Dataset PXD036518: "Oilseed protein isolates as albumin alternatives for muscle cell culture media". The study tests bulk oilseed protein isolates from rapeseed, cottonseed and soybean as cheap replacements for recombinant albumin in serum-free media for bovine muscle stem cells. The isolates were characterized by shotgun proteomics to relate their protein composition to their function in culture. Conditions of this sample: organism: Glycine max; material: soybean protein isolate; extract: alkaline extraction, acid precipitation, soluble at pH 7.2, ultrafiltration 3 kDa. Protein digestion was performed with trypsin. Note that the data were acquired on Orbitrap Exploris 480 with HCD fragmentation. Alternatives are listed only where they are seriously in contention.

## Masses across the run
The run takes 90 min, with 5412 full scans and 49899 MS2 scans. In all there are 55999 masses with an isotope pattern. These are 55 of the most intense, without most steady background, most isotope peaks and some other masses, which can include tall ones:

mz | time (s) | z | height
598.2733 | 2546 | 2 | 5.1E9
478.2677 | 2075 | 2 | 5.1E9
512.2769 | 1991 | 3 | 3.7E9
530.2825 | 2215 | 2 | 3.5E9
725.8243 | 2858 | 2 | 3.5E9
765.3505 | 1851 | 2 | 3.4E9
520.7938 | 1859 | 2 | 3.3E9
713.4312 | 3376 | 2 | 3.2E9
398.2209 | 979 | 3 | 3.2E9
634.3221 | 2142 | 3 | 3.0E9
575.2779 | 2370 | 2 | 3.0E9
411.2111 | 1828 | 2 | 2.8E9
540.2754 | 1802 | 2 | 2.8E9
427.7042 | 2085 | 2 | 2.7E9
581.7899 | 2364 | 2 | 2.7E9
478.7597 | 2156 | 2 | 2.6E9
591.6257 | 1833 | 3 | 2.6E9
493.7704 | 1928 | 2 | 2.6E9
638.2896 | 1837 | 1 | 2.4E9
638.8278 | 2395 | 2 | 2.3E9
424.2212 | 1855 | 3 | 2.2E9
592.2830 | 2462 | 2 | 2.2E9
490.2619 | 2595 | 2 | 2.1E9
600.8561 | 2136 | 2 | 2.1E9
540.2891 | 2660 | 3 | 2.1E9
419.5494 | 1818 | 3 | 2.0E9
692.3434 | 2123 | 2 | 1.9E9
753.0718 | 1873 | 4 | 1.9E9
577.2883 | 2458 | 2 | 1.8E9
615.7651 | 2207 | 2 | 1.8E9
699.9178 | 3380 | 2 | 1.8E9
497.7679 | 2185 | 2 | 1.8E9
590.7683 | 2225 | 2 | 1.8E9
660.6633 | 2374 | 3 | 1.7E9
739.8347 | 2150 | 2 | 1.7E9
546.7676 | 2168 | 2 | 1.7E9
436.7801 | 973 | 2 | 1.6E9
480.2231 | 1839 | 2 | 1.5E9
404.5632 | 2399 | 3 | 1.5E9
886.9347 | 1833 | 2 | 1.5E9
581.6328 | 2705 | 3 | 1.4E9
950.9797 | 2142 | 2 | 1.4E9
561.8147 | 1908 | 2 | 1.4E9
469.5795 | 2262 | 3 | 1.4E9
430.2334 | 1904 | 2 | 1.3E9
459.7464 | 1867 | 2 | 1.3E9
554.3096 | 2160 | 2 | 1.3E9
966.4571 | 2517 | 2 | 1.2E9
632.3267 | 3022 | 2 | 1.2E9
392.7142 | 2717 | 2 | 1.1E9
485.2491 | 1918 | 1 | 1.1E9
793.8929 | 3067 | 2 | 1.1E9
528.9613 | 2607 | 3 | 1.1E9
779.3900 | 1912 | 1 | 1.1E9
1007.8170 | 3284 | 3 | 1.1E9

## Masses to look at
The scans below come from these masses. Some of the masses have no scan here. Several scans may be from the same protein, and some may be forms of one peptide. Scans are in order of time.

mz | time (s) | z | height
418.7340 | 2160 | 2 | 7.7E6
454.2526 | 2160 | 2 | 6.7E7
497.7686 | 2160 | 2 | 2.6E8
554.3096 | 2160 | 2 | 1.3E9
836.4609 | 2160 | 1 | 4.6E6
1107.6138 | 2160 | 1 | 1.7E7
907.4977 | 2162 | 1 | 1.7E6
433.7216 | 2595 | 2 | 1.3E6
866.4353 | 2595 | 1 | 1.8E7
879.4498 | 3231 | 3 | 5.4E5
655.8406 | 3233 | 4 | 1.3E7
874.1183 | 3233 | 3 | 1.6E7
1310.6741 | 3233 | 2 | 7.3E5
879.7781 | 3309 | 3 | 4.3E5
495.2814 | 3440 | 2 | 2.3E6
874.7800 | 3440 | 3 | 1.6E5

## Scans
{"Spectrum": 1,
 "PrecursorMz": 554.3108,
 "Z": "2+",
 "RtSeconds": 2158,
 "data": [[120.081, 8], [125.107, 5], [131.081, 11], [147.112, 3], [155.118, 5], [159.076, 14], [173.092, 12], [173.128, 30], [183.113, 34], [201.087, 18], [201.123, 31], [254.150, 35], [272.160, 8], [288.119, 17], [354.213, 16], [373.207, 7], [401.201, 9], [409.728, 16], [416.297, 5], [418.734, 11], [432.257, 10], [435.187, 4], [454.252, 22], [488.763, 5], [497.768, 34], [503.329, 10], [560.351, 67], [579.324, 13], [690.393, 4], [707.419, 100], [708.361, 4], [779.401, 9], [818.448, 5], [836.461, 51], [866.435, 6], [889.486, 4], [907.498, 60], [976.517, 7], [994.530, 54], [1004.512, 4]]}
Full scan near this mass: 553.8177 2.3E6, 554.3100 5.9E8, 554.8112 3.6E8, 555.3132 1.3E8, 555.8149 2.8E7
Fragment assignments: 147.112 [y(1)+ +K], 416.297 [y(3)+ +LR], 503.329 [y(4)+ +S], 560.351 [y(5)+ +G], 707.419 [y(6)+ +F], 354.213 [y(6)++], 836.461 [y(7)+ +E], 418.734 [y(7)++], 907.498 [y(8)+ +A], 454.252 [y(8)++], 994.530 [y(9)+ +S], 497.768 [y(9)++], 201.123 [b(2)+ +LS], 272.160 [b(3)+ +A], 401.201 [b(4)+ +E], 690.393 [y(6)-NH3+], 818.448 [y(7)-H2O+], 409.728 [y(7)-H2O++], 889.486 [y(8)-H2O+], 976.517 [y(9)-H2O+], 488.763 [y(9)-H2O++], 183.113 [b(2)-H2O+], 254.150 [b(3)-H2O+], 173.128 [a(2)+], 373.207 [a(4)+], 131.081 [internal SA-CO], 159.076 [internal SA], 173.092 [internal AE-CO], 201.087 [internal AE], 288.119 [internal SAE], 435.187 [internal SAEF], 120.081 [immonium F]
Possible peptides:
1. LSAEFGSLRK 0.99
From: Glycinin G1 (GY1, P04776)

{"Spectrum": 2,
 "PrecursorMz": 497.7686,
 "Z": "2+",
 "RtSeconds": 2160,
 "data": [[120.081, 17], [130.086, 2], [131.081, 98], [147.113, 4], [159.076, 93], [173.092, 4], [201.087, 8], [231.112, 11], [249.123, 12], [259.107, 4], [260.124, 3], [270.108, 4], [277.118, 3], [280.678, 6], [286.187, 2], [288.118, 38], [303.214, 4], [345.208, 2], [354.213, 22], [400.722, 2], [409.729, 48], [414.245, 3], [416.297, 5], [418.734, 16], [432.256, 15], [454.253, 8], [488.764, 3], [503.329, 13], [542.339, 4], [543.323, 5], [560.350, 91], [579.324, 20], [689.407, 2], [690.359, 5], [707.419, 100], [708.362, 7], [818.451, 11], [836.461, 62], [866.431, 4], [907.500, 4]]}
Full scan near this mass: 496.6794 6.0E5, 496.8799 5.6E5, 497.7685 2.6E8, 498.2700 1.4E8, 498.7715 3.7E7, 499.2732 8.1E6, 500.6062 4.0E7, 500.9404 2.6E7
Against scan 1, the neutral mass is about 113.08 Da lighter. The two peak together, so the shorter may have broken off the longer in the ion source. The peaks in common include that scan's y(4)+, y(5)+, y(6)+, y(6)++, y(7)+, y(7)++, y(8)+ and y(8)++. Shifted by that mass: scan 1's b(3)+ to 159.076 (b(2)+ here), b(4)+ to 288.118 (b(3)+ here).
Fragment assignments: 147.113 [y(1)+ +K], 303.214 [y(2)+ +R], 416.297 [y(3)+ +L], 503.329 [y(4)+ +S], 560.350 [y(5)+ +G], 280.678 [y(5)++], 707.419 [y(6)+ +F], 354.213 [y(6)++], 836.461 [y(7)+ +E], 418.734 [y(7)++], 907.500 [y(8)+ +A], 454.253 [y(8)++], 159.076 [b(2)+ +SA], 288.118 [b(3)+ +E], 130.086 [y(1)-NH3+], 286.187 [y(2)-NH3+], 542.339 [y(5)-H2O+], 543.323 [y(5)-NH3+], 689.407 [y(6)-H2O+], 345.208 [y(6)-H2O++], 818.451 [y(7)-H2O+], 409.729 [y(7)-H2O++], 270.108 [b(3)-H2O+], 131.081 [a(2)+], 260.124 [a(3)+], 488.764 [p-H2O++], 173.092 [internal AE-CO], 201.087 [internal AE], 249.123 [internal EF-CO], 259.107 [internal EF-H2O], 277.118 [internal EF], 414.245 [internal GSLR], 120.081 [immonium F]
Possible peptides:
1. SAEFGSLRK 0.99
From: Glycinin G1 (GY1, P04776)

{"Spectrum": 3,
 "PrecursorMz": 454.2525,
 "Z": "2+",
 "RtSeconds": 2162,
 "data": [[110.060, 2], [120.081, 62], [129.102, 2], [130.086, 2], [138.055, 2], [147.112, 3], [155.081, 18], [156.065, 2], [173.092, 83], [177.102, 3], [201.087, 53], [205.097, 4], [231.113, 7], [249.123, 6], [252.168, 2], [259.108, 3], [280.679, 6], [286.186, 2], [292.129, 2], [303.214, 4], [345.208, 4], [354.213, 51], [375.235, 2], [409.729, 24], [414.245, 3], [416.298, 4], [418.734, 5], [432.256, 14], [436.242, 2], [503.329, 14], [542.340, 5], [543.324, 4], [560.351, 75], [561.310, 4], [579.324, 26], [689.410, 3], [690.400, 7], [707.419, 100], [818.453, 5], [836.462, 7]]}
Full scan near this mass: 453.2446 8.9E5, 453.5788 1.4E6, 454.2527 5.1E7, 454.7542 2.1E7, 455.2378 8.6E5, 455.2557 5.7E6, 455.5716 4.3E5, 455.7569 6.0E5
Against scan 2, the neutral mass is about 87.03 Da lighter. The two peak together, so the shorter may have broken off the longer in the ion source. The peaks in common include that scan's y(3)+, y(4)+, y(5)+, y(5)++, y(6)+, y(6)++, y(7)+ and y(7)++. Moved by the same mass: scan 2's b(3)+ to 201.087 (b(2)+ here).
Fragment assignments: 147.112 [y(1)+ +K], 303.214 [y(2)+ +R], 416.298 [y(3)+ +L], 503.329 [y(4)+ +S], 252.168 [y(4)++], 560.351 [y(5)+ +G], 280.679 [y(5)++], 707.419 [y(6)+ +F], 354.213 [y(6)++], 836.462 [y(7)+ +E], 418.734 [y(7)++], 201.087 [b(2)+ +AE], 129.102 [y(1)-H2O+], 130.086 [y(1)-NH3+], 286.186 [y(2)-NH3+], 542.340 [y(5)-H2O+], 543.324 [y(5)-NH3+], 689.410 [y(6)-H2O+], 345.208 [y(6)-H2O++], 818.453 [y(7)-H2O+], 409.729 [y(7)-H2O++], 173.092 [a(2)+], 177.102 [internal FG-CO], 205.097 [internal FG], 292.129 [internal FGS], 414.245 [internal GSLR], 120.081 [immonium F]
Possible peptides:
1. AEFGSLRK 0.99
From: Glycinin G1 (GY1, P04776)

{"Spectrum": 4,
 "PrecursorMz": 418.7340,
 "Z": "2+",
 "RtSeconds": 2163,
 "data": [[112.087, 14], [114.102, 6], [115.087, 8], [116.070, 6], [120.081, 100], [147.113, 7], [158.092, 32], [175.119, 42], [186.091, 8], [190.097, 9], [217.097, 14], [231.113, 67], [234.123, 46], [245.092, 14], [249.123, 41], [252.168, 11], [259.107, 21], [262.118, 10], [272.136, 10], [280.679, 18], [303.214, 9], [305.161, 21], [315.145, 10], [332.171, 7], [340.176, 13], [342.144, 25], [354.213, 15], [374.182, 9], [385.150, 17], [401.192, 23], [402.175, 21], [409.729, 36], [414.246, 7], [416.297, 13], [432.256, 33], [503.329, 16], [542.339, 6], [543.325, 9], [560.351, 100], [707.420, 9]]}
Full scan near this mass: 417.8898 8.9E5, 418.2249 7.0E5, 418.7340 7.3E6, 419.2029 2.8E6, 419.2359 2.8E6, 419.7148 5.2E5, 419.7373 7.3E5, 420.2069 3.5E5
Relative to scan 3, this peptide measures about 71.04 Da lighter. The two peak together, so the shorter may have broken off the longer in the ion source. The peaks in common include that scan's y(2)+, y(3)+, y(4)+, y(4)++, y(5)+, y(5)++, y(6)+ and y(6)++.
Fragment assignments: 147.113 [y(1)+ +K], 303.214 [y(2)+ +R], 416.297 [y(3)+ +L], 503.329 [y(4)+ +S], 252.168 [y(4)++], 560.351 [y(5)+ +G], 280.679 [y(5)++], 707.420 [y(6)+ +F], 354.213 [y(6)++], 542.339 [y(5)-H2O+], 543.325 [y(5)-NH3+], 259.107 [b(2)-H2O+], 249.123 [a(2)+], 409.729 [p-H2O++], 414.246 [internal GSLR], 112.087 [immonium R-NH3], 120.081 [immonium F]
Possible peptides:
1. EFGSLRK 0.99
From: Glycinin G1 (GY1, P04776)

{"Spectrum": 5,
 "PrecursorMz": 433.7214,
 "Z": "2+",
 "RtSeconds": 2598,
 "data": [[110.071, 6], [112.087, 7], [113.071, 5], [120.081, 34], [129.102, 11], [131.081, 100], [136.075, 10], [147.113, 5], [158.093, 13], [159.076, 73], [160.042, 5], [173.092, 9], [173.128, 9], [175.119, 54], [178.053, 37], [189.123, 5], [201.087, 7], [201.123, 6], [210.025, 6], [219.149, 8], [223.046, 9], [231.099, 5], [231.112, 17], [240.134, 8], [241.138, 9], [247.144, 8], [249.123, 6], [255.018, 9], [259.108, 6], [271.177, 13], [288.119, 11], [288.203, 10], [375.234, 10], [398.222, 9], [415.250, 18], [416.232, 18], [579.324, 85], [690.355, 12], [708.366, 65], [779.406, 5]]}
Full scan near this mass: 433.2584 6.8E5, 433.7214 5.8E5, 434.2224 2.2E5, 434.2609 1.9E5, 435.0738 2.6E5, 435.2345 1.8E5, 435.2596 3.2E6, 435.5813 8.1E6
Against scan 2, this peptide measures about 128.09 Da lighter. Recurring here: that scan's b(2)+ and b(3)+. Shifted by that mass: that scan's y(2)+ to 175.119 (y(1)+ here), y(3)+ to 288.203 (y(2)+ here), y(4)+ to 375.234 (y(3)+ here), y(6)+ to 579.324 (y(5)+ here), y(7)+ to 708.366 (y(6)+ here).
Fragment assignments: 175.119 [y(1)+ +R], 288.203 [y(2)+ +L], 375.234 [y(3)+ +S], 579.324 [y(5)+ +FG], 708.366 [y(6)+ +E], 779.406 [y(7)+ +A], 159.076 [b(2)+ +SA], 288.119 [b(3)+ +E], 158.093 [y(1)-NH3+], 271.177 [y(2)-NH3+], 690.355 [y(6)-H2O+], 131.081 [a(2)+], 173.092 [internal AE-CO], 173.128 [internal SL-CO], 201.087 [internal AE], 201.123 [internal SL], 112.087 [immonium R-NH3], 120.081 [immonium F]
Possible peptides:
1. SAEFGSLR 0.99
From: Glycinin G1 (GY1, P04776)

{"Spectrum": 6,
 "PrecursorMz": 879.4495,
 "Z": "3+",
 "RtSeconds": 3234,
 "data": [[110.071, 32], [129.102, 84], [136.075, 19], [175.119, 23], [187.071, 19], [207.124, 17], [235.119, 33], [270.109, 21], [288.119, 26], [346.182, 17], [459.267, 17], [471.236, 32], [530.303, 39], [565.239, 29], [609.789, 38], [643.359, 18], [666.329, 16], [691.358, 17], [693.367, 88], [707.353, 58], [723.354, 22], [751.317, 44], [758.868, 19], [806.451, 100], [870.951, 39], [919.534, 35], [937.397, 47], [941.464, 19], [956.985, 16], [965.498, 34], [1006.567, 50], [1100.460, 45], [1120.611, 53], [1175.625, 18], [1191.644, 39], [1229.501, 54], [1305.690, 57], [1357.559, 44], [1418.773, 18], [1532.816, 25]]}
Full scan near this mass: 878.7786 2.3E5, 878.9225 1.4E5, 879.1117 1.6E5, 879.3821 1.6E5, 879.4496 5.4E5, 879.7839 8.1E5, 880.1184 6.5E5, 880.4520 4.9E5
Fragment assignments: 175.119 [y(1)+ +R], 346.182 [y(3)+ +NG], 459.267 [y(4)+ +L], 530.303 [y(5)+ +A], 693.367 [y(6)+ +Y], 806.451 [y(7)+ +I], 919.534 [y(8)+ +I], 1006.567 [y(9)+ +S], 1120.611 [y(10)+ +N], 1191.644 [y(11)+ +A], 1305.690 [y(12)+ +N], 1418.773 [y(13)+ +L], 1532.816 [y(14)+ +N], 965.498 [y(17)++ +PHY], 707.353 [b(6)+], 941.464 [b(8)+ +PH], 471.236 [b(8)++], 609.789 [b(10)++ +YN], 666.329 [b(11)++ +L], 723.354 [b(12)++ +N], 758.868 [b(13)++ +A], 956.985 [y(17)-NH3++], 643.359 [b(6)-CH4SO+], 207.124 [internal PH-CO], 235.119 [internal PH], 110.071 [immonium H], 136.075 [immonium Y]
Possible peptides:
1. KNAM(ox)FVPHYNLNANSIIYALNGR 0.99
From: Glycinin G1 (GY1, P04776) (or a close relative)

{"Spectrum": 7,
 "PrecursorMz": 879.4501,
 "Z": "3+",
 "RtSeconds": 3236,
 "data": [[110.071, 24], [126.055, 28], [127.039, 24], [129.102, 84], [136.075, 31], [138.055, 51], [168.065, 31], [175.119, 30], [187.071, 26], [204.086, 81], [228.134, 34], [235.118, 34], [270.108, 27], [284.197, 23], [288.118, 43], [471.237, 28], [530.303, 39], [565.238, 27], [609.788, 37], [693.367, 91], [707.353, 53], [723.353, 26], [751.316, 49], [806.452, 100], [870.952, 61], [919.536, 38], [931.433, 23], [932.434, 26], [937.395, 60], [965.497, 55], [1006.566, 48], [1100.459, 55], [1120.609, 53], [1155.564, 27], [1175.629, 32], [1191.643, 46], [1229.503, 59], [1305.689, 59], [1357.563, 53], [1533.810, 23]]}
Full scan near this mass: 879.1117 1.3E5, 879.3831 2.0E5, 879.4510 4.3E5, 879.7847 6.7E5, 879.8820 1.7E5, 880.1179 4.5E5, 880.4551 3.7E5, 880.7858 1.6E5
Same precursor as scan 6 and at about the same time. The peaks in common include that scan's y(6)+, y(7)+, y(8)+, y(9)+, y(10)+, y(11)+, y(12)+ and y(17)++.
Fragment assignments: 175.119 [y(1)+ +R], 530.303 [y(5)+], 693.367 [y(6)+ +Y], 806.452 [y(7)+ +I], 919.536 [y(8)+ +I], 1006.566 [y(9)+ +S], 1120.609 [y(10)+ +N], 1191.643 [y(11)+ +A], 1305.689 [y(12)+ +N], 965.497 [y(17)++], 707.353 [b(6)+], 471.237 [b(8)++ +PH], 609.788 [b(10)++ +YN], 723.353 [b(12)++ +LN], 228.134 [internal NL], 235.118 [internal PH], 110.071 [immonium H], 136.075 [immonium Y]
Possible peptides:
1. KNAM(ox)FVPHYNLNANSIIYALNGR 0.99
From: Glycinin G1 (GY1, P04776) (or a close relative)

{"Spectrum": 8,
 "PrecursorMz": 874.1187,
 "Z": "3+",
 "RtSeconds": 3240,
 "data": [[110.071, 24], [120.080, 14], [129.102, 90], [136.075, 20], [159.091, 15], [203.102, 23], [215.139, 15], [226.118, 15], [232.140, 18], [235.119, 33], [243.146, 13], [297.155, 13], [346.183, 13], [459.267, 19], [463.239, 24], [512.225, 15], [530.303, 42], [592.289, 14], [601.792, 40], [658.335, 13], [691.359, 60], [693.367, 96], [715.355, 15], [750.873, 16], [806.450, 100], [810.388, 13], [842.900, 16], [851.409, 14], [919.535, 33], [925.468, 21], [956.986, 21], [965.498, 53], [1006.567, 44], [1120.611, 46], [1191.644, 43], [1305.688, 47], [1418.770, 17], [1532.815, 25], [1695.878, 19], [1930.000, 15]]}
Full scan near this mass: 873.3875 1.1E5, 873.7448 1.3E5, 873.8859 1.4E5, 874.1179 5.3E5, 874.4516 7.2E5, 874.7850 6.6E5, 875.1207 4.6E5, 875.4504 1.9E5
Relative to scan 6, the neutral mass is about 15.99 Da lighter. The peaks in common include scan 6's y(8)+, y(9)+, y(10)+, y(11)+, y(12)+, y(13)+, y(14)+ and y(17)++. Moved by the same mass, divided by the ion's charge: that scan's b(6)+ to 691.359, b(8)+ to 925.468, b(8)++ to 463.239, b(10)++ to 601.792, b(11)++ to 658.335.
Fragment assignments: 232.140 [y(2)+ +GR], 346.183 [y(3)+ +N], 459.267 [y(4)+ +L], 530.303 [y(5)+ +A], 693.367 [y(6)+ +Y], 806.450 [y(7)+ +I], 919.535 [y(8)+ +I], 1006.567 [y(9)+ +S], 1120.611 [y(10)+ +N], 1191.644 [y(11)+ +A], 1305.688 [y(12)+ +N], 1418.770 [y(13)+ +L], 1532.815 [y(14)+ +N], 1695.878 [y(15)+ +Y], 1930.000 [y(17)+ +PH], 965.498 [y(17)++], 243.146 [b(2)+ +KN], 592.289 [b(5)+ +AMF], 691.359 [b(6)+ +V], 925.468 [b(8)+ +PH], 463.239 [b(8)++], 601.792 [b(10)++ +YN], 658.335 [b(11)++ +L], 715.355 [b(12)++ +N], 750.873 [b(13)++ +A], 851.409 [b(15)++ +NS], 956.986 [y(17)-NH3++], 226.118 [b(2)-NH3+], 297.155 [b(3)-NH3+], 842.900 [b(15)-NH3++], 235.119 [internal PH], 512.225 [internal PHYN], 110.071 [immonium H], 120.080 [immonium F], 136.075 [immonium Y]
Possible peptides:
1. KNAMFVPHYNLNANSIIYALNGR 0.99
From: Glycinin G1 (GY1, P04776) (or a close relative)

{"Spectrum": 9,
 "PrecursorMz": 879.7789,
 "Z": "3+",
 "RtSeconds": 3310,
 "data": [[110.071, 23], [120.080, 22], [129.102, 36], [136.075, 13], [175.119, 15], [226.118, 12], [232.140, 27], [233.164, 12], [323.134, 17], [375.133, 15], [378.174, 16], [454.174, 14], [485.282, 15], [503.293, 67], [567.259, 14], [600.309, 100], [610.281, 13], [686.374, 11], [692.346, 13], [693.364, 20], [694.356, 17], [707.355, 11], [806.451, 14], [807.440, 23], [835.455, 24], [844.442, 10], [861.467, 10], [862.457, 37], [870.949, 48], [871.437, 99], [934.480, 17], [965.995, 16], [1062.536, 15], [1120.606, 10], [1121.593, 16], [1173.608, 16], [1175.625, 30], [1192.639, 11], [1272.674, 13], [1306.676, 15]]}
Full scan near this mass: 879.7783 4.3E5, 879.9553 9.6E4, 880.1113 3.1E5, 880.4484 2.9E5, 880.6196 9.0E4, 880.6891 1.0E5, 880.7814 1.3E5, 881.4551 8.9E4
Compared with scan 7, this peptide measures about 0.99 Da heavier. Shared peaks include scan 7's b(6)+ and y(1)+. Shifted by that mass: that scan's y(6)+ to 694.356, y(7)+ to 807.440, y(10)+ to 1121.593, y(11)+ to 1192.639, y(12)+ to 1306.676.
Fragment assignments: 175.119 [y(1)+ +R], 232.140 [y(2)+ +G], 694.356 [y(6)+], 807.440 [y(7)+ +I], 1121.593 [y(10)+ +NSI], 1192.639 [y(11)+ +A], 1306.676 [y(12)+ +N], 965.995 [y(17)++], 707.355 [b(6)+], 1175.625 [y(11)-NH3+], 226.118 [b(2)-NH3+], 110.071 [immonium H], 120.080 [immonium F], 136.075 [immonium Y]
Possible peptides:
1. KNAM(ox)FVPHYNLNANSIIYALN(deam)GR 0.65
2. KNAM(ox)FVPHYNLNAN(deam)SIIYALNGR 0.20
From: Glycinin G1 (GY1, P04776) (or a close relative)

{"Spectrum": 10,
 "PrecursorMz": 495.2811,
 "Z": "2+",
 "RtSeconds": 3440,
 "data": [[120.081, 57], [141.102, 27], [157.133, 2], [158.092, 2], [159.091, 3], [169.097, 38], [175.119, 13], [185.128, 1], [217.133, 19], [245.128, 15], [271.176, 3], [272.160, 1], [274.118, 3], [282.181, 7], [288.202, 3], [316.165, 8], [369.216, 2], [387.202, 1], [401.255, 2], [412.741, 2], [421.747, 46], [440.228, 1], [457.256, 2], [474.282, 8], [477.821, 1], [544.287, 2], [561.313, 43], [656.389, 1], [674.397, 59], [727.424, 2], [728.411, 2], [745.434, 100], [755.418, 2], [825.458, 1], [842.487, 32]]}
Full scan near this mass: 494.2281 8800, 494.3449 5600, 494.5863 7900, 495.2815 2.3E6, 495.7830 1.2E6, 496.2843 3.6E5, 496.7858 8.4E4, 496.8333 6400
Fragment assignments: 175.119 [y(1)+ +R], 288.202 [y(2)+ +L], 474.282 [y(3)+ +W], 561.313 [y(4)+ +S], 674.397 [y(5)+ +L], 745.434 [y(6)+ +A], 842.487 [y(7)+ +P], 421.747 [y(7)++], 245.128 [b(2)+ +FP], 316.165 [b(3)+ +A], 158.092 [y(1)-NH3+], 271.176 [y(2)-NH3+], 457.256 [y(3)-NH3+], 544.287 [y(4)-NH3+], 656.389 [y(5)-H2O+], 727.424 [y(6)-H2O+], 728.411 [y(6)-NH3+], 825.458 [y(7)-NH3+], 412.741 [y(7)-H2O++], 217.133 [a(2)+], 141.102 [internal PA-CO], 157.133 [internal AL-CO], 169.097 [internal PA], 185.128 [internal AL], 272.160 [internal ALS], 274.118 [internal SW], 282.181 [internal PAL], 369.216 [internal PALS], 387.202 [internal LSW], 120.081 [immonium F], 159.091 [immonium W]
Possible peptides:
1. FPALSWLR 0.99
From: Glycinin G1 (GY1, P04776)

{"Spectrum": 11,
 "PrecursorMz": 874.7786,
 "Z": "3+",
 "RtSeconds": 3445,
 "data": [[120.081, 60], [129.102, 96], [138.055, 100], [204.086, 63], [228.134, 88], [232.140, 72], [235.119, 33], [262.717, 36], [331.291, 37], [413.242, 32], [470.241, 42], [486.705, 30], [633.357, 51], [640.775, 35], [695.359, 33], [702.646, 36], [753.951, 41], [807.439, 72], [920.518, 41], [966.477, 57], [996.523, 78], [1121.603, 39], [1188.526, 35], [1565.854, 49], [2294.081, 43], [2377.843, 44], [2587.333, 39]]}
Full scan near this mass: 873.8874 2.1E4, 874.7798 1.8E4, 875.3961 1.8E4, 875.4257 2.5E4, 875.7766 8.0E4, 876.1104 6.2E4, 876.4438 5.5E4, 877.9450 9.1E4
Fragment assignments: 232.140 [y(2)+ +GR], 807.439 [y(7)+], 920.518 [y(8)+ +I], 1121.603 [y(10)+ +NS], 966.477 [y(17)++], 120.081 [immonium F]
Possible peptides:
1. KNAMFVPHYN(deam)LNANSIIYALN(deam)GR 0.30
2. KNAMFVPHYNLN(deam)ANSIIYALN(deam)GR 0.15
3. KNAMFVPHYNLNANSIIYALN(deam)GR via the M+1 peak 0.10
From: Glycinin G1 (GY1, P04776) (or a close relative), if the peptide is right

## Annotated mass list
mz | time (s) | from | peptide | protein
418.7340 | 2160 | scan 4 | EFGSLRK | GY1
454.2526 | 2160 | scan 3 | AEFGSLRK | GY1
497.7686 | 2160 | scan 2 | SAEFGSLRK | GY1
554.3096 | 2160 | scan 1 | LSAEFGSLRK | GY1
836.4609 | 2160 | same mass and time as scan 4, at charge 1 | EFGSLRK | GY1
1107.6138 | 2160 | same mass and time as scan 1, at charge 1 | LSAEFGSLRK | GY1
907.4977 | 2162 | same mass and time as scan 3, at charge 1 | AEFGSLRK | GY1
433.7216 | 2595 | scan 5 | SAEFGSLR | GY1
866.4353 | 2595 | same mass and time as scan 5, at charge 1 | SAEFGSLR | GY1
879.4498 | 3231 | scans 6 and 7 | KNAM(ox)FVPHYNLNANSIIYALNGR | GY1 (or a close relative)
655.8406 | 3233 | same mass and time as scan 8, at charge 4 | KNAMFVPHYNLNANSIIYALNGR | GY1 (or a close relative)
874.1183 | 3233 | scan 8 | KNAMFVPHYNLNANSIIYALNGR | GY1 (or a close relative)
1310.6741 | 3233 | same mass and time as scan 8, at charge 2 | KNAMFVPHYNLNANSIIYALNGR | GY1 (or a close relative)
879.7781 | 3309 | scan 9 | KNAM(ox)FVPHYNLNANSIIYALN(deam)GR (site uncertain) | GY1 (or a close relative)
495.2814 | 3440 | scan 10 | FPALSWLR | GY1
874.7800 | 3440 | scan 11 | KNAMFVPHYN(deam)LNANSIIYALN(deam)GR (only a guess) | GY1 (or a close relative), if the peptide is right

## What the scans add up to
- Scans 1, 2, 3, 4, 5, 6, 7, 8, 9 and 10: 7 peptides of Glycinin G1 (GY1, P04776). These scans cover residues 349-388 of its 495 residues. 1 of the peptides could also come from a close relative. Scan 11 may belong here too.